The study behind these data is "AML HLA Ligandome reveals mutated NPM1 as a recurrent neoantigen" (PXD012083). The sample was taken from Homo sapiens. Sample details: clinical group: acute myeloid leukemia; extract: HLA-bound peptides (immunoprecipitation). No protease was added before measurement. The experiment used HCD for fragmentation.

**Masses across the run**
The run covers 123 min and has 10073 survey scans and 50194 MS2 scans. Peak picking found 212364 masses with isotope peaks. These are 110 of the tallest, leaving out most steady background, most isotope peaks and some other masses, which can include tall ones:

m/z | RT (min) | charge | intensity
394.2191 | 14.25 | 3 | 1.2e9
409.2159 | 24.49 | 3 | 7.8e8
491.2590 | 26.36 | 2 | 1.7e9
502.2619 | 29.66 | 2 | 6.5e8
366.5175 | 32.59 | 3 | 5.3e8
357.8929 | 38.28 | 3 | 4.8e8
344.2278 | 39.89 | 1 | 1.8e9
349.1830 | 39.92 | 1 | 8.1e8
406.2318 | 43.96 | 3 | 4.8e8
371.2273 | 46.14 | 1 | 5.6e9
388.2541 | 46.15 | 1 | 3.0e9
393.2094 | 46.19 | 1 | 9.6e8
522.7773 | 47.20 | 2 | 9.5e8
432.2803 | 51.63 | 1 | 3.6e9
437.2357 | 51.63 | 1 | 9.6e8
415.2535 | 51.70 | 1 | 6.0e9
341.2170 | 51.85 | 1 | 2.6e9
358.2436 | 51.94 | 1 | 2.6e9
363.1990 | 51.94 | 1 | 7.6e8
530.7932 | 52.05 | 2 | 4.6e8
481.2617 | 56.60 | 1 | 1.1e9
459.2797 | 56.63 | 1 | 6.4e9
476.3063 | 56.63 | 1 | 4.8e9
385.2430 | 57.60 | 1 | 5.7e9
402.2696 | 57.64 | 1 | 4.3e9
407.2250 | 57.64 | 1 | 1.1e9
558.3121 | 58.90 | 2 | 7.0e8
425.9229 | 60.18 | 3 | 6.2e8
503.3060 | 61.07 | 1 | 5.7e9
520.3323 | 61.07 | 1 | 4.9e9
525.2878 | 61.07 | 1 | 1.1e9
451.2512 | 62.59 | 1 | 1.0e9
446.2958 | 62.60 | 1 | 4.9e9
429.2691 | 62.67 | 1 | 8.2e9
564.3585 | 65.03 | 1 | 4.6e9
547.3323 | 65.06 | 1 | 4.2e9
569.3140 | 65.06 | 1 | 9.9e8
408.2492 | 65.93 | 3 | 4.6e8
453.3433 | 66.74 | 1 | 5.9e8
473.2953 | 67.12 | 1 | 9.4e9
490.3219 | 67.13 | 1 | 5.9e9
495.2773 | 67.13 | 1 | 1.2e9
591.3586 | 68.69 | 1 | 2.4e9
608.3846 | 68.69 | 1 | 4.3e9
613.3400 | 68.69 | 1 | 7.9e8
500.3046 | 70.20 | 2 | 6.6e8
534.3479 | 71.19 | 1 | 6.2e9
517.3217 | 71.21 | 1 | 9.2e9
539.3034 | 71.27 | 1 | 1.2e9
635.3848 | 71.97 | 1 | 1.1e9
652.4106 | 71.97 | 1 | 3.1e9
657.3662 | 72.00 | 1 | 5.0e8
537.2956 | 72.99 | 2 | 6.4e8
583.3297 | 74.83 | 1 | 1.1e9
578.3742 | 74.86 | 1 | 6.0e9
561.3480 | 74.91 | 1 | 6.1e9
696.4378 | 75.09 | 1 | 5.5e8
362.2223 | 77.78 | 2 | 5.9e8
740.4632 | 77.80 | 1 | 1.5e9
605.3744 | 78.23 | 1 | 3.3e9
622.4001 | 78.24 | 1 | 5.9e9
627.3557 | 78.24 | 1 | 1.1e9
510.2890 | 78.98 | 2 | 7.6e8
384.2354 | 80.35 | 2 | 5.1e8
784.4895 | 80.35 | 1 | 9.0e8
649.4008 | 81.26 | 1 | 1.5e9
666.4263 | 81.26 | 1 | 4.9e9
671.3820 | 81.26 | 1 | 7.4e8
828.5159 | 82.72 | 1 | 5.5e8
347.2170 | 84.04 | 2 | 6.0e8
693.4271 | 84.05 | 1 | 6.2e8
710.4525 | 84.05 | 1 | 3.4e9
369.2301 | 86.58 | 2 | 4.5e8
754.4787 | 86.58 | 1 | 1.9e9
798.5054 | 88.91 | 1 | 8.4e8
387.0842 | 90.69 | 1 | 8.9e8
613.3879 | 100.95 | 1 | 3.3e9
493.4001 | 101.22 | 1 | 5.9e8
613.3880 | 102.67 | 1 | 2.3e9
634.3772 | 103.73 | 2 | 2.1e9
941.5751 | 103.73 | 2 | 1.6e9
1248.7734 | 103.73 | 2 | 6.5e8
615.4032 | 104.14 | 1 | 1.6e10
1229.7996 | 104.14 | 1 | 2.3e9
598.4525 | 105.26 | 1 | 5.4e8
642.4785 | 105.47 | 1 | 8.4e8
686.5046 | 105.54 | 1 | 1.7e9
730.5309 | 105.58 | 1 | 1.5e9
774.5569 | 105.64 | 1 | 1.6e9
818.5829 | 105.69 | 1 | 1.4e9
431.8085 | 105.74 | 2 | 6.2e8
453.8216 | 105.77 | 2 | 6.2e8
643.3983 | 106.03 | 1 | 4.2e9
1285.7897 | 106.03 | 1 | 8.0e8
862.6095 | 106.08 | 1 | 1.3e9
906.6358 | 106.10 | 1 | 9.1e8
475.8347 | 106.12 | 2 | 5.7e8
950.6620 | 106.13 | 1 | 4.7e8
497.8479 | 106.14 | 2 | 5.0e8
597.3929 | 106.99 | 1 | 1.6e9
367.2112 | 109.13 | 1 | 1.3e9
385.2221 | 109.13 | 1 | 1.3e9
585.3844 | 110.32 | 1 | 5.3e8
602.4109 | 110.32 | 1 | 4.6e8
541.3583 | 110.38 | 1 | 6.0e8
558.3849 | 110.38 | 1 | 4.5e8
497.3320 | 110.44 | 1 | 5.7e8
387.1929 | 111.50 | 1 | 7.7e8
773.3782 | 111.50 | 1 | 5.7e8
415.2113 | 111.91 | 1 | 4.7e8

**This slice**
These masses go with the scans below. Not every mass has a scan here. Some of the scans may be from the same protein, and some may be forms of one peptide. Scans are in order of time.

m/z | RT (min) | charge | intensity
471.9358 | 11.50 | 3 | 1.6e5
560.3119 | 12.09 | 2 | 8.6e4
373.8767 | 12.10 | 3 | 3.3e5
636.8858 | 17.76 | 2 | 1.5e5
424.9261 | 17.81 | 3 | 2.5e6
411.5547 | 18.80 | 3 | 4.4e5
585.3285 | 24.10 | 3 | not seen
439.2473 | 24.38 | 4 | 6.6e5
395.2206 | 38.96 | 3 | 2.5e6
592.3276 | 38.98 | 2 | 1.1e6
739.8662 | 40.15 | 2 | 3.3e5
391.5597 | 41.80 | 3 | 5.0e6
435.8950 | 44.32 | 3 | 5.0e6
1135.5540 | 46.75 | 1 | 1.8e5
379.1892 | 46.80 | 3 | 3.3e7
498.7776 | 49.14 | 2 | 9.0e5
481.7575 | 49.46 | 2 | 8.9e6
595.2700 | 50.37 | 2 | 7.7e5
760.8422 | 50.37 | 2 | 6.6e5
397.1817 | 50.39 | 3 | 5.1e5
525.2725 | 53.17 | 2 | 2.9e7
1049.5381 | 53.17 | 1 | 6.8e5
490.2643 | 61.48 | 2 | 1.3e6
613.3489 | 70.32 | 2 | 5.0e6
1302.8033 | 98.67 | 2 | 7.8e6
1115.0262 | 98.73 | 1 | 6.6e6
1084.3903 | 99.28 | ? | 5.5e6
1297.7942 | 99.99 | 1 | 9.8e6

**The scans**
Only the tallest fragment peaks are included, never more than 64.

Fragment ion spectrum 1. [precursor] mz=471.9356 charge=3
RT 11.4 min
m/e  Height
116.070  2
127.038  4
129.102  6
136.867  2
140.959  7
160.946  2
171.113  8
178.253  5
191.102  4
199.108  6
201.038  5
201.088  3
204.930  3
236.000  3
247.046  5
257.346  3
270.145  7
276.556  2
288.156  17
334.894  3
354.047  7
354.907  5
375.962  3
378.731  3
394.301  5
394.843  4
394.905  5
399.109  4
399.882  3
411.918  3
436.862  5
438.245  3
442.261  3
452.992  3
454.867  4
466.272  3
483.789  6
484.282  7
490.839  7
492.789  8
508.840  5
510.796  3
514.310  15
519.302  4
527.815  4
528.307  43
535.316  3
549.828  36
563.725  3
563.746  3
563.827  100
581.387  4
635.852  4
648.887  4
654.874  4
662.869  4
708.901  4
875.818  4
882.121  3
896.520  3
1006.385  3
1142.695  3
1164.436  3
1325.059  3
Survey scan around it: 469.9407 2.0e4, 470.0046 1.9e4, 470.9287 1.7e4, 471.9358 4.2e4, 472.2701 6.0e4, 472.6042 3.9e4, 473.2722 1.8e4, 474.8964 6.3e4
Candidates, best first:
* KARRAASAATAAPTA (90%)
What each peak is: 563.827 b12++; 528.307 b11++; 288.156 y3+; 492.789 b10++; 171.113 int(PT-CO); 270.145 y3-H2O+; 483.789 b10-H2O++; 199.108 int(PT); 191.102 y2+; 519.302 b11-H2O++; 662.869 b14++; 442.261 b9++

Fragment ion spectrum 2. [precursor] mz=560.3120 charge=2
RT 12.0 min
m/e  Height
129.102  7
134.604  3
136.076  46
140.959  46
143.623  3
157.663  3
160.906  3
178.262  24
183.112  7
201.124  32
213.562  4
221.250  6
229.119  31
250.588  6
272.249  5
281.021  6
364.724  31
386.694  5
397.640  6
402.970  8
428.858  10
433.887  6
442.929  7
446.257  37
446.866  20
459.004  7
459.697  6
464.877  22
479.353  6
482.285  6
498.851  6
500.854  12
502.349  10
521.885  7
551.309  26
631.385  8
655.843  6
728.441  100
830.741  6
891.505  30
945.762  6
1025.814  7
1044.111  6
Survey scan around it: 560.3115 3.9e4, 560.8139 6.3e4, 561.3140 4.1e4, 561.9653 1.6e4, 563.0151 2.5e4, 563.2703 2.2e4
Candidates, best first:
* EVYPEARKK (90%)
What each peak is: 728.441 y6+; 136.076 imm. Y; 446.257 y7++; 201.124 a2+; 364.724 y6++; 229.119 b2+; 891.505 y7+; 551.309 precursor-H2O++; 502.349 y4+; 631.385 y5+; 129.102 y1-H2O+

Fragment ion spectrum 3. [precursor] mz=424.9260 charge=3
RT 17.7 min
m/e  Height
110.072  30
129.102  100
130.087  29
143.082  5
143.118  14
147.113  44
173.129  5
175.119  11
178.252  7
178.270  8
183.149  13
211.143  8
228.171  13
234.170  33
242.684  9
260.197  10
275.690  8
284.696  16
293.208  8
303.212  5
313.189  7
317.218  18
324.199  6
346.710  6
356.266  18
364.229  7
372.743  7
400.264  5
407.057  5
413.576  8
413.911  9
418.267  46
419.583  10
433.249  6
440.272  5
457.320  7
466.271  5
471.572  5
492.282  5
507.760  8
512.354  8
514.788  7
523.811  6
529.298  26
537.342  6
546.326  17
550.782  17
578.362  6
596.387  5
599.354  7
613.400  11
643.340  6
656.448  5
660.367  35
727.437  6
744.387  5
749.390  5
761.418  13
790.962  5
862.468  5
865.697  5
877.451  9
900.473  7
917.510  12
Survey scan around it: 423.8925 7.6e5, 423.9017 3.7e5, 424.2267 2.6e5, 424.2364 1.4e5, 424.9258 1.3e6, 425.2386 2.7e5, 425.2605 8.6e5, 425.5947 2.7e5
Candidates, best first:
* KVKGVTNQTGLK (99%)
What each peak is: 129.102 y1-H2O+; 418.267 y4+; 147.113 y1+; 660.367 y6+; 130.087 y1-NH3+; 529.298 y5-NH3+; 317.218 y3+; 356.266 b3+; 546.326 y5+; 228.171 b2+; 761.418 y7+; 917.510 y9+; 613.400 b6+; 260.197 y2+; 512.354 b5+; 211.143 b2-NH3+; 364.229 b7++; 514.788 y10-NH3++; 900.473 y9-NH3+; 643.340 y6-NH3+; 744.387 y7-NH3+

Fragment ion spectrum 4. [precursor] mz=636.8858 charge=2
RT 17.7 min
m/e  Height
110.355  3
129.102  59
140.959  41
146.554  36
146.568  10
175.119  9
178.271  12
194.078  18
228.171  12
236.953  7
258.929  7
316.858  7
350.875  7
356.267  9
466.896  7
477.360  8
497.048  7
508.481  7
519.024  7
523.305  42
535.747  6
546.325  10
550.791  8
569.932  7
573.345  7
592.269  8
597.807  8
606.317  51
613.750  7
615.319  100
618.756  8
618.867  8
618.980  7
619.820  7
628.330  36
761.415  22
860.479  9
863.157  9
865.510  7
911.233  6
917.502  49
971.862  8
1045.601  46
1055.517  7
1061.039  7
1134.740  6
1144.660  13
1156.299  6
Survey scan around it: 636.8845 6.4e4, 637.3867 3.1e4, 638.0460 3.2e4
The same neutral mass as scan 3, at another charge and at about the same time. Shared peaks include that scan's b2+, b3+, y5+, y7+ and y9+.
Candidates, best first:
* KVKGVTNQTGLK (99%)
What each peak is: 129.102 y1-H2O+; 917.502 y9+; 1045.601 y10+; 523.305 y10++; 761.415 y7+; 1144.660 y11+; 228.171 b2+; 546.325 y5+; 860.479 y8+; 356.267 b3+

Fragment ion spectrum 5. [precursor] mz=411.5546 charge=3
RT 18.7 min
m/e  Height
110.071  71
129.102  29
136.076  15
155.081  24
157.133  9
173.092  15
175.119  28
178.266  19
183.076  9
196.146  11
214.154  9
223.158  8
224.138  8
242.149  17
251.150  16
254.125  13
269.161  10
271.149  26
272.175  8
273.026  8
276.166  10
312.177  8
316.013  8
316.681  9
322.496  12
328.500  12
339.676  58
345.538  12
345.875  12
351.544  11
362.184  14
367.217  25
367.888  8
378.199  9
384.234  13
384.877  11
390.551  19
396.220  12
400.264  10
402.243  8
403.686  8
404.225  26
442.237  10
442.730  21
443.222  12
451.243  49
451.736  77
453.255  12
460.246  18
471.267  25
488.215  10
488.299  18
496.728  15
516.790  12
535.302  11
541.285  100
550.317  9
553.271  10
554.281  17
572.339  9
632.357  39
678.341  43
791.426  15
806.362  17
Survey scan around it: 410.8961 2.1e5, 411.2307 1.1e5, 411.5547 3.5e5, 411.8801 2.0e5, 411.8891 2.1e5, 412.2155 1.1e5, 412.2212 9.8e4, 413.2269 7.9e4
Candidates, best first:
* EAIQIHHQTR (99%)
What each peak is: 541.285 y4+; 451.736 y7-NH3++; 110.071 imm. H; 339.676 y5++; 451.243 y7-H2O++; 678.341 y5+; 175.119 y1+; 271.149 y4++; 404.225 y3+; 460.246 y7++; 242.149 int(IQ); 251.150 int(IH); 791.426 y6+; 173.092 a2+; 516.790 y8++; 396.220 y6++; 276.166 y2+; 183.076 b2-H2O+; 214.154 int(IQ-CO)

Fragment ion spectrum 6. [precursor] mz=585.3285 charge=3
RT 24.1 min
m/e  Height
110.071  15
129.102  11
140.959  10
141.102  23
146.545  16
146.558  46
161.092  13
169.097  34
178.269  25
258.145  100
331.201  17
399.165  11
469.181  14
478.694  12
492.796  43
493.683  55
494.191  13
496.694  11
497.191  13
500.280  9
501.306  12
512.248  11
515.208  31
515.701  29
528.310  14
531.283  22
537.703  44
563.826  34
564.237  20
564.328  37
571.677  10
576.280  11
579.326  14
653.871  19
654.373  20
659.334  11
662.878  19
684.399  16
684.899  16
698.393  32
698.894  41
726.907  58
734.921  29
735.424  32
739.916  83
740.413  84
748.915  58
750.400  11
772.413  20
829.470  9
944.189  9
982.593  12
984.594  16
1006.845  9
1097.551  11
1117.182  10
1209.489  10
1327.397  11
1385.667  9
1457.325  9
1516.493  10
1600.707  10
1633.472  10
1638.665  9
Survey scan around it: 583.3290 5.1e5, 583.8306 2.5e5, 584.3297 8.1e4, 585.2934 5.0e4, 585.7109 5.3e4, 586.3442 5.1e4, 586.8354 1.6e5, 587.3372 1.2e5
Relative to scan 1, this peptide measures about 340.18 Da heavier. The peaks in common include scan 1's b10++, b11++, b12++ and b14++. Moved by the same mass: that scan's y2+ to 531.283 (y6+ here).
Candidates, best first:
* KARRAASAATAAPTATPAA (90%)
What each peak is: 258.145 y3+; 740.413 b16-NH3++; 739.916 b16-H2O++; 748.915 b16++; 492.796 b10++; 698.894 b15++ isotope; 564.328 b12++ isotope; 563.826 b12++; 698.393 b15++; 531.283 y6+; 654.373 b14-NH3++; 653.871 b14-H2O++; 662.878 b14++; 528.310 b11++; 579.326 precursor-H2O+++; 161.092 y2+

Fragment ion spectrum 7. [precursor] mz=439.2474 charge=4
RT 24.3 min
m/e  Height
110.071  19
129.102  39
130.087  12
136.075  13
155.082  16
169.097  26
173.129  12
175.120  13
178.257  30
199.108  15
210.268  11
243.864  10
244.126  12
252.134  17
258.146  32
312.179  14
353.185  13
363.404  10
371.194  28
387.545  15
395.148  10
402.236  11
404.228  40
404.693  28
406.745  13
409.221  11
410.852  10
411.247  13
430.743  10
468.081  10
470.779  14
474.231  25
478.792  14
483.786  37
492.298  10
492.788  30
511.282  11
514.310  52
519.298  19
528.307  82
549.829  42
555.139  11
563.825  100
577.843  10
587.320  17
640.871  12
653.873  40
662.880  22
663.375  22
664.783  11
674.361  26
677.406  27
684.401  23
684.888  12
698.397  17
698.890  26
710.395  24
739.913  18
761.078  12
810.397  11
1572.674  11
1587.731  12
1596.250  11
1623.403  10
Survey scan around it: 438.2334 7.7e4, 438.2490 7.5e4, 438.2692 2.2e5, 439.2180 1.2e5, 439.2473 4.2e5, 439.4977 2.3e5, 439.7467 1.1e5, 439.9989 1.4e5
Same neutral mass as scan 6, in a different charge state and at about the same time. Recurring here: scan 6's b10++, b11++, b12++, b14++, b15++ and y3+.
Candidates, best first:
* KARRAASAATAAPTATPAA (90%)
What each peak is: 563.825 b12++; 528.307 b11++; 653.873 b14-H2O++; 483.786 b10-H2O++; 258.146 y3+; 492.788 b10++; 371.194 int(PTAT); 662.880 b14++; 519.298 b11-H2O++; 739.913 b16-H2O++; 698.397 b15++; 406.745 b8++

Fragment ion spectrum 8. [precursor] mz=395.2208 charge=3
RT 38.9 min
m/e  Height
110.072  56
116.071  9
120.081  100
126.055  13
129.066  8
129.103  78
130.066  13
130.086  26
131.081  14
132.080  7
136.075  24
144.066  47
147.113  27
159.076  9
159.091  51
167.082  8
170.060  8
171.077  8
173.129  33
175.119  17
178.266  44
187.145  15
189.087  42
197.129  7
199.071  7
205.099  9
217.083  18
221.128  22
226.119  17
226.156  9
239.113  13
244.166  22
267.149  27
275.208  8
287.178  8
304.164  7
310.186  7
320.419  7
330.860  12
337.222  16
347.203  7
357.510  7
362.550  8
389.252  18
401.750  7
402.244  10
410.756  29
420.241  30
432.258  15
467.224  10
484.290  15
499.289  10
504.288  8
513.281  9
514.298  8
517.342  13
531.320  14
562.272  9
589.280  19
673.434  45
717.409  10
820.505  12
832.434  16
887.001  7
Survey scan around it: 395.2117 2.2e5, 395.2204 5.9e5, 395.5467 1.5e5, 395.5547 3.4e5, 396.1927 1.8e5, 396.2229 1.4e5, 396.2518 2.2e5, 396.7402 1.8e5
Candidates, best first:
* DTFFGVKNKK (99%)
What each peak is: 120.081 imm. F; 129.103 y1-H2O+; 673.434 y6+; 189.087 a2+; 410.756 y7++; 147.113 y1+; 130.086 y1-NH3+; 217.083 b2+; 389.252 y3+; 337.222 y6++; 484.290 y8++; 432.258 int(FGVK); 517.342 y4+; 820.505 y7+; 402.244 y7-NH3++; 275.208 y2+; 304.164 int(FGV); 199.071 b2-H2O+

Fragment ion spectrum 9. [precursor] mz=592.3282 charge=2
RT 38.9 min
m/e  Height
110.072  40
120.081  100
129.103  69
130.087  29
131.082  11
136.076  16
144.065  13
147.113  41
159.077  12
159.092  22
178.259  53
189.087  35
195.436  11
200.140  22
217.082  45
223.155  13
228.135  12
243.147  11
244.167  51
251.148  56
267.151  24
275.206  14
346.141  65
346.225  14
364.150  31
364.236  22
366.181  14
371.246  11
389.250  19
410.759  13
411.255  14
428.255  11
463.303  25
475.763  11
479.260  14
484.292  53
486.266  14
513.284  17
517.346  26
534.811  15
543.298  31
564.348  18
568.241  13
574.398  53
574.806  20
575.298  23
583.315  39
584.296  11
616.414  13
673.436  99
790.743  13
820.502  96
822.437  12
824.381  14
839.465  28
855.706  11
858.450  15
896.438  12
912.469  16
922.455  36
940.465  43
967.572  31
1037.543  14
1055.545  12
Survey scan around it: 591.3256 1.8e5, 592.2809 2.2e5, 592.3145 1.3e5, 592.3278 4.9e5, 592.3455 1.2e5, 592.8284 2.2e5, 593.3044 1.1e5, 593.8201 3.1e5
The same neutral mass as scan 8, in a different charge state and at about the same time. Recurring here: scan 8's y1+, y2+, y3+, y4+, y6+, y7+, y7++ and y8++.
Candidates, best first:
* DTFFGVKNKK (99%)
What each peak is: 120.081 imm. F; 673.436 y6+; 820.502 y7+; 129.103 y1-H2O+; 346.141 b3-H2O+; 484.292 y8++; 217.082 b2+; 147.113 y1+; 189.087 a2+; 967.572 y8+; 364.150 b3+; 130.087 y1-NH3+; 517.346 y4+; 389.250 y3+; 534.811 y9++; 1037.543 b9+; 275.206 y2+; 616.414 y5+; 410.759 y7++; 568.241 b5+; 243.147 int(KN)

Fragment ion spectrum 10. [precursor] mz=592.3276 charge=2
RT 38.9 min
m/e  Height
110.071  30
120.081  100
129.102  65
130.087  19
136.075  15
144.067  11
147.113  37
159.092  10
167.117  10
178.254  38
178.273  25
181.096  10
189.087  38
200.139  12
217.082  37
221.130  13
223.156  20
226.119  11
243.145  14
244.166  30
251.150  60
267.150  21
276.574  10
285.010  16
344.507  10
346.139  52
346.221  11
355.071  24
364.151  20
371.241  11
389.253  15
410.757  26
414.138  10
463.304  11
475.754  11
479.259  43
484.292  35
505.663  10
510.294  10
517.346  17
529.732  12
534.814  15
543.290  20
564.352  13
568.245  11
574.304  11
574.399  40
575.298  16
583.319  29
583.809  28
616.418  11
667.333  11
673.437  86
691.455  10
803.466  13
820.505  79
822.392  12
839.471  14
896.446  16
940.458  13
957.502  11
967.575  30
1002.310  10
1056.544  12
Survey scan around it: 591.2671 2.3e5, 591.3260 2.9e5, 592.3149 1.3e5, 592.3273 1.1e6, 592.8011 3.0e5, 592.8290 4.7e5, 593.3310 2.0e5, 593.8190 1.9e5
Same neutral mass as scan 8, in a different charge state and at about the same time. The peaks in common include that scan's b2+, y1+, y3+, y4+, y6+, y7+, y7++ and y8++.
Candidates, best first:
* DTFFGVKNKK (99%)
What each peak is: 120.081 imm. F; 673.437 y6+; 820.505 y7+; 129.102 y1-H2O+; 346.139 b3-H2O+; 189.087 a2+; 147.113 y1+; 217.082 b2+; 484.292 y8++; 967.575 y8+; 583.319 precursor-H2O++; 583.809 precursor-NH3++; 410.757 y7++; 364.151 b3+; 130.087 y1-NH3+; 517.346 y4+; 534.814 y9++; 389.253 y3+; 243.145 int(KN); 371.241 y3-H2O+; 568.245 b5+; 616.418 y5+

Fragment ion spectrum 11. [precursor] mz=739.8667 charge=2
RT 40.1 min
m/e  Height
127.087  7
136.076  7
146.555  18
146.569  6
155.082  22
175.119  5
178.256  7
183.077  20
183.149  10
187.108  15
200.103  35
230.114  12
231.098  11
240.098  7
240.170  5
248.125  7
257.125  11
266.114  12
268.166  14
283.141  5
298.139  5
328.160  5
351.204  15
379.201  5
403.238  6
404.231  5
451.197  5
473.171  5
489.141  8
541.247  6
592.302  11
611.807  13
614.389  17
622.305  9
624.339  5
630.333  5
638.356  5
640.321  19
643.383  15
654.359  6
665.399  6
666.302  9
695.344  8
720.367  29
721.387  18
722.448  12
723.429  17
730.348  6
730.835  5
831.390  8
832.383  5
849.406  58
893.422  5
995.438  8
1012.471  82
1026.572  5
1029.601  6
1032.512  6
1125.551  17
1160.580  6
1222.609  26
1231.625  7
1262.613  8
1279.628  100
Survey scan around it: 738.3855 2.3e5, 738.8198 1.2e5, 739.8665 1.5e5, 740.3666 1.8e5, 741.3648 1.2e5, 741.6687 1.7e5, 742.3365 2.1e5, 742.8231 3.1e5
Candidates, best first:
* AQGPLYEQRSTQT (99%)
What each peak is: 1279.628 y11+; 1012.471 y8+; 849.406 y7+; 200.103 b2+; 720.367 y6+; 1222.609 y10+; 155.082 int(GP); 183.077 b2-NH3+; 640.321 y11++; 1125.551 y9+; 268.166 int(GPL); 611.807 y10++; 230.114 y2-H2O+; 257.125 b3+; 231.098 y2-NH3+; 592.302 y5+; 695.344 y12-H2O++; 1262.613 y11-NH3+; 995.438 y8-NH3+; 831.390 y7-H2O+; 136.076 imm. Y; 248.125 y2+; 127.087 int(GP-CO); 1231.625 b11+; 240.098 b3-NH3+; 832.383 y7-NH3+; 283.141 int(QGP); 630.333 b6+

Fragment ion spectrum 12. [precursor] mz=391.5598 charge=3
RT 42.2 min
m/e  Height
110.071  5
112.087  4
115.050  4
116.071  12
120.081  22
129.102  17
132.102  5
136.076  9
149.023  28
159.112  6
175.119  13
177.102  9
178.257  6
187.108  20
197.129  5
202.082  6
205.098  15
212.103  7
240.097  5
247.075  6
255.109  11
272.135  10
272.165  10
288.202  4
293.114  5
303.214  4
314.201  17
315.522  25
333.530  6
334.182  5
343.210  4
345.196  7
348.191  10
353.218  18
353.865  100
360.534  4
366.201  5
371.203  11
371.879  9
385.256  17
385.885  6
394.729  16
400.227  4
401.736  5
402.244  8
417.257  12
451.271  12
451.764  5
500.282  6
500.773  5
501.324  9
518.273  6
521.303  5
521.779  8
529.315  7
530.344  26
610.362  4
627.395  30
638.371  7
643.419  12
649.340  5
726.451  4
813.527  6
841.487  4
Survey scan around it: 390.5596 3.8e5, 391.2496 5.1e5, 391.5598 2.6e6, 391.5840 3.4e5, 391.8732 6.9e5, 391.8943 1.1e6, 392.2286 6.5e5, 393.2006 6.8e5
Candidates, best first:
* DRVFNRPRI (99%)
What each peak is: 120.081 imm. F; 353.218 y8+++; 385.256 y3+; 451.271 y7++; 371.203 b3+; 255.109 b2-NH3+; 272.135 b2+; 177.102 b3-H2O++; 638.371 y5-NH3+; 385.885 precursor-NH3+++; 518.273 b4+; 401.736 y6++; 132.102 y1+; 343.210 a3+; 112.087 imm. R-NH3; 288.202 y2+

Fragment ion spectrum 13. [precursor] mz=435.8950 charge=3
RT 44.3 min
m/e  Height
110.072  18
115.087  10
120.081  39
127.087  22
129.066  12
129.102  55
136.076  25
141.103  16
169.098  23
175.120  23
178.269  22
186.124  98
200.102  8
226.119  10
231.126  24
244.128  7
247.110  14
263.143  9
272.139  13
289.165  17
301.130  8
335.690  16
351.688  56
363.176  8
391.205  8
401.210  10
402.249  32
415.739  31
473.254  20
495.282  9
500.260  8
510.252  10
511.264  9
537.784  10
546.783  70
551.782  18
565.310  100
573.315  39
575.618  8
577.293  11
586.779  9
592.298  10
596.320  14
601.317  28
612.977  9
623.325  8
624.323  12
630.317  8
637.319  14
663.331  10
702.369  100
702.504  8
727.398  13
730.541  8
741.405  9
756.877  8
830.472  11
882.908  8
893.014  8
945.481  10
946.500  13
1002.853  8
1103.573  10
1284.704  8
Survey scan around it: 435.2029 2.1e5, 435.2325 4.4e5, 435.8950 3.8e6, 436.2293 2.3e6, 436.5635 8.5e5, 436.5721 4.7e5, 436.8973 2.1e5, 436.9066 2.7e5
Candidates, best first:
* NVFDKHYINR (99%)
What each peak is: 702.369 y5+; 565.310 y4+; 186.124 a2+; 546.783 y8++; 351.688 y5++; 120.081 imm. F; 402.249 y3+; 415.739 y6++; 136.076 imm. Y; 175.120 y1+; 473.254 y7++; 110.072 imm. H; 289.165 y2+; 596.320 y9++; 272.139 y2-NH3+; 830.472 y6+; 945.481 y7+; 537.784 y8-H2O++; 301.130 int(HY); 500.260 b8-H2O++

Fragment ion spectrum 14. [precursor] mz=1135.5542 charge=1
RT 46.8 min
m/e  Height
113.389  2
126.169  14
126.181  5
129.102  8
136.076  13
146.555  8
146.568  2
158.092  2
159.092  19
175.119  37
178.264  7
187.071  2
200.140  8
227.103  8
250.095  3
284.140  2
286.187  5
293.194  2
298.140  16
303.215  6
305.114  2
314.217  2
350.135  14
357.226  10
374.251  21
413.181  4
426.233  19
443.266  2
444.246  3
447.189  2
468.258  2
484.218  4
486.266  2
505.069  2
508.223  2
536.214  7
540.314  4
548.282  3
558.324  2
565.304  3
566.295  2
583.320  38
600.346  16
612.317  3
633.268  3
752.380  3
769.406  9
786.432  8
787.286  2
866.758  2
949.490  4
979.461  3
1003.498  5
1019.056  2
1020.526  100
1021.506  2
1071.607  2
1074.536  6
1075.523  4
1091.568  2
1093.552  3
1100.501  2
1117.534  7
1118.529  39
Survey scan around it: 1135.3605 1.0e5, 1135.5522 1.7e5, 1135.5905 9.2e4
Candidates, best first:
* DAYWPEAKR (99%)
What each peak is: 1020.526 y8+; 1118.529 precursor-NH3+; 583.320 y5-NH3+; 175.119 y1+; 374.251 y3+; 426.233 int(PEAK); 159.092 imm. W; 298.140 int(PEA); 600.346 y5+; 350.135 b3+; 136.076 imm. Y; 769.406 y6-NH3+; 227.103 int(PE); 200.140 int(AK); 786.432 y6+; 1117.534 precursor-H2O+; 536.214 b4+; 303.215 y2+; 1003.498 y8-NH3+; 949.490 y7+; 484.218 int(WPEA); 413.181 int(WPE); 633.268 b5+; 486.266 y4-NH3+; 284.140 int(WP); 187.071 b2+; 508.223 a4+

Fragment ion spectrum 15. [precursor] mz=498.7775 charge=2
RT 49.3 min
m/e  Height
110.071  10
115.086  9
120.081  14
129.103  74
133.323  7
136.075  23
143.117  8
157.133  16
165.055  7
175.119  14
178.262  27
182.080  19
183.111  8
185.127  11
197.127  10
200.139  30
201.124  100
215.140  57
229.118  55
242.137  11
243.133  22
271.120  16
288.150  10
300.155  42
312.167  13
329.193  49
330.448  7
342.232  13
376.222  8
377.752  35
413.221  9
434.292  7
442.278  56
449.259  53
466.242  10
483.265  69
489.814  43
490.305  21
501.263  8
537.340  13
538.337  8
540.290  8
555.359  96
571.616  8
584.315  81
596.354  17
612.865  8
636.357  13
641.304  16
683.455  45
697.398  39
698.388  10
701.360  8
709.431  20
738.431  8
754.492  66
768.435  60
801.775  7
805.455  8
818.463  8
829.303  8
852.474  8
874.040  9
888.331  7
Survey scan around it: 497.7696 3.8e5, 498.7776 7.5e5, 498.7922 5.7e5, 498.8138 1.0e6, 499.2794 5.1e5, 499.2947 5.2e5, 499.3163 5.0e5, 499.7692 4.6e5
Candidates, best first:
* DIAITPPNR (95%)
What each peak is: 201.124 a2+; 584.315 y5+; 483.265 y4+; 768.435 y7+; 229.118 b2+; 300.155 b3+; 697.398 y6+; 175.119 y1+; 242.137 y4++; 466.242 y4-NH3+

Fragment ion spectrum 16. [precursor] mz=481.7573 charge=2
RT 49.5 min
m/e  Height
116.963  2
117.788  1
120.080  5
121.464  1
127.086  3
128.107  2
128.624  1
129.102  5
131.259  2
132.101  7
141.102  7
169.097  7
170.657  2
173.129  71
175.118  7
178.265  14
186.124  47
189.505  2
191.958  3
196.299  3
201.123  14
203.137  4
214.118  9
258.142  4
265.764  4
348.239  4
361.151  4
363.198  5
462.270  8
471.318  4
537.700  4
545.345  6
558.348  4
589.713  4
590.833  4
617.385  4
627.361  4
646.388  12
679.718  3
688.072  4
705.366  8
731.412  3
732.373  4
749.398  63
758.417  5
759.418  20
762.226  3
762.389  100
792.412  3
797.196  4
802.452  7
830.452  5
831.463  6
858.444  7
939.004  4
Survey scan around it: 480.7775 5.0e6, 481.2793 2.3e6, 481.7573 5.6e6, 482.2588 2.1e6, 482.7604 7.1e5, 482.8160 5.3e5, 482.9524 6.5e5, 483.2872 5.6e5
Candidates, best first:
* TVGGWVSTR (80%)
What each peak is: 762.389 y7+; 173.129 a2+; 201.123 b2+; 214.118 int(VGG); 462.270 y4+; 705.366 y6+; 175.118 y1+; 363.198 y3+; 258.142 b3+

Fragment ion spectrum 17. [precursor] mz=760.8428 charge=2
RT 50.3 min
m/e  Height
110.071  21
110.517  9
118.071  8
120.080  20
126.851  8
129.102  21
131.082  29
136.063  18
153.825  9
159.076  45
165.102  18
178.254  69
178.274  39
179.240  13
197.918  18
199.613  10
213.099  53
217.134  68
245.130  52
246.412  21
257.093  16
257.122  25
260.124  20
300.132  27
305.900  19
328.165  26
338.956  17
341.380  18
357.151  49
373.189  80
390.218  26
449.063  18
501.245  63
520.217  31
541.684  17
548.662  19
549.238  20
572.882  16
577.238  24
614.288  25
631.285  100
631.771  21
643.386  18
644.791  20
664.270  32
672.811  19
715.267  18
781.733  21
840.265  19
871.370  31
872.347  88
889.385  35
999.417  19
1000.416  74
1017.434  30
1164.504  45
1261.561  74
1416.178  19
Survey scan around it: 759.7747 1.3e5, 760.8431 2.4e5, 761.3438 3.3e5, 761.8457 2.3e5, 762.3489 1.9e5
Candidates, best first:
* SATPFQQPSGYGSHG (99%)
What each peak is: 631.285 y12++; 872.347 y9-NH3+; 373.189 int(PFQ); 1261.561 y12+; 1000.416 y10-NH3+; 217.134 int(PF-CO); 501.245 int(PFQQ); 213.099 y2+; 245.130 int(PF); 357.151 y4+; 1164.504 y11+; 159.076 b2+; 889.385 y9+; 664.270 y7+; 871.370 y9-H2O+; 520.217 y5+; 1017.434 y10+; 131.082 a2+; 300.132 y3+; 614.288 b6-H2O+; 577.238 y6+; 110.071 imm. H; 120.080 imm. F; 260.124 b3+; 672.811 y13-H2O++; 999.417 y10-H2O+

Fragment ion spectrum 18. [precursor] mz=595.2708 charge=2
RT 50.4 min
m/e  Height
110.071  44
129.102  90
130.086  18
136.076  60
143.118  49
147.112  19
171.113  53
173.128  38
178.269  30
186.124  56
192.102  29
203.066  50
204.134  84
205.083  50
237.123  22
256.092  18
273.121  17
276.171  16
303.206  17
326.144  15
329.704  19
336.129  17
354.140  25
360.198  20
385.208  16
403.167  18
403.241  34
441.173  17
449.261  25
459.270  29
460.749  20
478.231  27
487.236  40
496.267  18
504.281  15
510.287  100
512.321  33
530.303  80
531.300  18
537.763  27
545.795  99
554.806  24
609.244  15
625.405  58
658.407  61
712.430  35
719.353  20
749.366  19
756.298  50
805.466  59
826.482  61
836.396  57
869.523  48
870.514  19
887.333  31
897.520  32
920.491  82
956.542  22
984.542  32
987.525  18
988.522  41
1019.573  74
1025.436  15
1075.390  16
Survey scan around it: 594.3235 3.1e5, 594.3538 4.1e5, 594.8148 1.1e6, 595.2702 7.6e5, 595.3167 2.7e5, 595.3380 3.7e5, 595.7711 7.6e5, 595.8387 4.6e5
Candidates, best first:
* DTHSWEMVGK (99%)
What each peak is: 129.102 y1-H2O+; 204.134 y2+; 836.396 y7+; 186.124 y2-H2O+; 756.298 b6+; 110.071 imm. H; 487.236 y8++; 887.333 b7+; 478.231 y8-H2O++; 537.763 y9++; 354.140 b3+; 749.366 y6+; 147.112 y1+; 130.086 y1-NH3+; 441.173 b4+; 303.206 y3+; 336.129 b3-H2O+; 609.244 b5-H2O+; 326.144 a3+

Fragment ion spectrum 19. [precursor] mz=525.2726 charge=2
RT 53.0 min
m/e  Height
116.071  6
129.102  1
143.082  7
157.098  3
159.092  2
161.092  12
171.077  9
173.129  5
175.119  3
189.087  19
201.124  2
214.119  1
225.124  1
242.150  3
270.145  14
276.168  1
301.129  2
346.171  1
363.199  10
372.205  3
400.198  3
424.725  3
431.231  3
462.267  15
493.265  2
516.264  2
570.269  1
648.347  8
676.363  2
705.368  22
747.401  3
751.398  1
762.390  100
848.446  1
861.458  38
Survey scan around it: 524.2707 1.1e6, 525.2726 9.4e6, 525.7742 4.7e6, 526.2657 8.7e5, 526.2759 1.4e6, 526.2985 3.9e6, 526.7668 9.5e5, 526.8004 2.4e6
Candidates, best first:
* STVGGWVSTR (99%)
What each peak is: 762.390 y7+; 861.458 y8+; 705.368 y6+; 189.087 b2+; 462.267 y4+; 270.145 b3-H2O+; 161.092 a2+; 363.199 y3+; 171.077 b2-H2O+; 648.347 y5+; 173.129 int(TV-CO); 400.198 int(VGGW); 431.231 y8++; 157.098 int(VG); 175.119 y1+; 159.092 imm. W; 201.124 int(TV); 516.264 precursor-H2O++; 301.129 int(GGW); 346.171 y3-NH3+; 276.168 y2+; 214.119 int(VGG); 129.102 int(VG-CO); 570.269 b6-H2O+

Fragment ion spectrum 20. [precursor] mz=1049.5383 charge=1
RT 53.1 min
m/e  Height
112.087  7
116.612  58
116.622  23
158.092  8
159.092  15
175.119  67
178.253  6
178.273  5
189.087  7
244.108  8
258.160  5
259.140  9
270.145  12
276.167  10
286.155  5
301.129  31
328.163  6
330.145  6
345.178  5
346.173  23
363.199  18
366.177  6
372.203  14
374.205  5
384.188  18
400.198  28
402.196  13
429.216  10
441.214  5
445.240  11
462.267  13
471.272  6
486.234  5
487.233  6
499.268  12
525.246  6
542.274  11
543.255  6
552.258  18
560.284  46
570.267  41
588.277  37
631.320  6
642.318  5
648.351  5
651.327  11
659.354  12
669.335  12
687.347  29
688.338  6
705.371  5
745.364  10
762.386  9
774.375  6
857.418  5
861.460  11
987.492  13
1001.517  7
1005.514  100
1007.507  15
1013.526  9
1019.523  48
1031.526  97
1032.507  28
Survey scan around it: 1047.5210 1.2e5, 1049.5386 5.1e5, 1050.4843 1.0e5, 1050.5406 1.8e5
The same neutral mass as scan 19, at another charge and at about the same time. Recurring here: scan 19's y1+, y2+, y3+, y4+, y5+, y6+, y7+ and y8+.
Candidates, best first:
* STVGGWVSTR (99%)
What each peak is: 1031.526 precursor-H2O+; 175.119 y1+; 560.284 a6+; 570.267 b6-H2O+; 588.277 b6+; 301.129 int(GGW); 687.347 b7+; 1032.507 precursor-NH3+; 400.198 int(VGGW); 363.199 y3+; 384.188 b5-H2O+; 159.092 imm. W; 402.196 b5+; 462.267 y4+; 669.335 b7-H2O+; 659.354 a7+; 861.460 y8+; 745.364 y7-NH3+; 276.167 y2+; 762.386 y7+; 244.108 int(GW); 189.087 b2+; 112.087 imm. R-NH3; 631.320 y5-NH3+; 688.338 y6-NH3+; 774.375 b8+; 705.371 y6+; 286.155 int(WV); 648.351 y5+; 345.178 b4+; 857.418 b9-H2O+; 374.205 a5+; 258.160 int(WV-CO)

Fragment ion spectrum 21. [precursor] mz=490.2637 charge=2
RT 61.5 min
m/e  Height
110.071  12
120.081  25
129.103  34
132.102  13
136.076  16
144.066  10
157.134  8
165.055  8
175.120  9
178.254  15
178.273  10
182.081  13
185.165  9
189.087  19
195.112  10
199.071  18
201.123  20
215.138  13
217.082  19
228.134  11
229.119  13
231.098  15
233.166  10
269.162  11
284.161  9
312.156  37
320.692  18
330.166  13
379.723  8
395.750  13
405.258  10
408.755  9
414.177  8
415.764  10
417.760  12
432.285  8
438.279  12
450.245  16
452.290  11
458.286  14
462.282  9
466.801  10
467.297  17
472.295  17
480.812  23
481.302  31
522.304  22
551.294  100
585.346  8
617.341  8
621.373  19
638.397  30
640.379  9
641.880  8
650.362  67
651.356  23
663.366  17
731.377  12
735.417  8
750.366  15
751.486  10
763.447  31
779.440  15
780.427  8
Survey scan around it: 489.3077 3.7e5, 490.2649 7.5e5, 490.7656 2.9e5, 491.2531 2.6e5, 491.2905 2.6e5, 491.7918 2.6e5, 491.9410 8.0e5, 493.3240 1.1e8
Candidates, best first:
* DTLVTGFAR (99%)
What each peak is: 551.294 y5+; 650.362 y6+; 312.156 b3-H2O+; 763.447 y7+; 120.081 imm. F; 189.087 a2+; 217.082 b2+; 199.071 b2-H2O+; 450.245 y4+; 330.166 b3+; 175.120 y1+

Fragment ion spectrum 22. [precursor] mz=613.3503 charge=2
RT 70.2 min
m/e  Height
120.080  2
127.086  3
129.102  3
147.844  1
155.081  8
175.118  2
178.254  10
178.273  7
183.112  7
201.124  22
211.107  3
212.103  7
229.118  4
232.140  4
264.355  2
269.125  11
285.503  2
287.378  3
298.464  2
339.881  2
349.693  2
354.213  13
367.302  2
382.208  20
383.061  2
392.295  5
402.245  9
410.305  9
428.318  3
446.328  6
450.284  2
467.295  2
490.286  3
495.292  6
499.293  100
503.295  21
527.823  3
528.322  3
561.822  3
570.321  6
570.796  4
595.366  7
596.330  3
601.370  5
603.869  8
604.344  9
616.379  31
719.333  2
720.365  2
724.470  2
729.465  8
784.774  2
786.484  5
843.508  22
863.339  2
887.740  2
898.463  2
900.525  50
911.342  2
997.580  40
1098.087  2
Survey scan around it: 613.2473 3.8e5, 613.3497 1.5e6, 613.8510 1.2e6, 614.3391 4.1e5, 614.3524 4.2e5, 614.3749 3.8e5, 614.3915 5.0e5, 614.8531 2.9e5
Candidates, best first:
* EVPGGGIITGIGR (99%)
What each peak is: 499.293 y11++; 900.525 y10+; 997.580 y11+; 616.379 y6+; 201.124 a2+; 843.508 y9+; 503.295 y5+; 382.208 int(PGGGI); 269.125 int(PGGG); 604.344 precursor-H2O++; 402.245 y4+; 155.081 int(PG); 729.465 y7+; 212.103 int(PGG); 495.292 int(PGGGII); 786.484 y8+; 229.118 b2+; 232.140 y2+; 211.107 b2-H2O+; 490.286 y11-H2O++; 127.086 int(PG-CO); 175.118 y1+

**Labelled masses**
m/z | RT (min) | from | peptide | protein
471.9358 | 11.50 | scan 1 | KARRAASAATAAPTA | AGPS
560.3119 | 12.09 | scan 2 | EVYPEARKK | SAP18
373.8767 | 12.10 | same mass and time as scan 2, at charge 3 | EVYPEARKK | SAP18
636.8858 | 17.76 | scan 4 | KVKGVTNQTGLK | UTP11
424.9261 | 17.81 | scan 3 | KVKGVTNQTGLK | UTP11
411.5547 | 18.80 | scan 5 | EAIQIHHQTR | DEPDC5
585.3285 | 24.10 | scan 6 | KARRAASAATAAPTATPAA | AGPS
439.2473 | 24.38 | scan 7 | KARRAASAATAAPTATPAA | AGPS
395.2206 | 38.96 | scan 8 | DTFFGVKNKK | RNASEH2B
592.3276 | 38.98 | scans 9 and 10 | DTFFGVKNKK | RNASEH2B
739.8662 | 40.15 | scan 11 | AQGPLYEQRSTQT | UBAP2L
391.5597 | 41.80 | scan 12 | DRVFNRPRI | UTP11
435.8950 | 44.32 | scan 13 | NVFDKHYINR | DEPDC5
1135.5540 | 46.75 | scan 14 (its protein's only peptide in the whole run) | DAYWPEAKR | SAFB (rests on one peptide)
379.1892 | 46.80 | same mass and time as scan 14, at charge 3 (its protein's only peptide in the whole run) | DAYWPEAKR | SAFB (rests on one peptide)
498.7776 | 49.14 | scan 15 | DIAITPPNR | SAP18
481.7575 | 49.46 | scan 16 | TVGGWVSTR (uncertain) | AGPS, if the peptide is right
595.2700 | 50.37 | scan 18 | DTHSWEMVGK | UBAP2L
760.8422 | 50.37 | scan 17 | SATPFQQPSGYGSHG | UBAP2L
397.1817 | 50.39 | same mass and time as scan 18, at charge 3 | DTHSWEMVGK | UBAP2L
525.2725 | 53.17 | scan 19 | STVGGWVSTR | AGPS
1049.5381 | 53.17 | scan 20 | STVGGWVSTR | AGPS
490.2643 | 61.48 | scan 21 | DTLVTGFAR | MCCC2
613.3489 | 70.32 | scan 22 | EVPGGGIITGIGR | MCCC2
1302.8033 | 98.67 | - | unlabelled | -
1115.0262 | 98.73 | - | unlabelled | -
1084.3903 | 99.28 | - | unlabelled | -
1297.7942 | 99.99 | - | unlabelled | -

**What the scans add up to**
- Scans 1, 6, 7, 19 and 20: 3 peptides of Alkyldihydroxyacetonephosphate synthase, peroxisomal (AGPS, O00116). These scans cover residues 59-77 and 308-317 of its 658 residues. Scan 16 may belong here too.
- Scans 2 and 15: 2 peptides of Histone deacetylase complex subunit SAP18 (SAP18, O00422). These scans cover residues 75-83 and 134-142 of its 153 residues.
- Scans 3, 4 and 12: 2 peptides of Probable U3 small nucleolar RNA-associated protein 11 (UTP11, Q9Y3A2). These scans cover residues 163-171 and 178-189 of its 253 residues.
- Scans 5 and 13: 2 peptides of GATOR1 complex protein DEPDC5 (DEPDC5, O75140). These scans cover residues 315-324 and 628-637 of its 1603 residues.
- Scans 11, 17 and 18: 3 peptides of Ubiquitin-associated protein 2-like (UBAP2L, Q14157). These scans cover residues 92-101, 587-599 and 950-964 of its 1087 residues.
- Scans 21 and 22: 2 peptides of Methylcrotonoyl-CoA carboxylase beta chain, mitochondrial (MCCC2, Q9HCC0). These scans cover residues 113-125 and 353-361 of its 563 residues.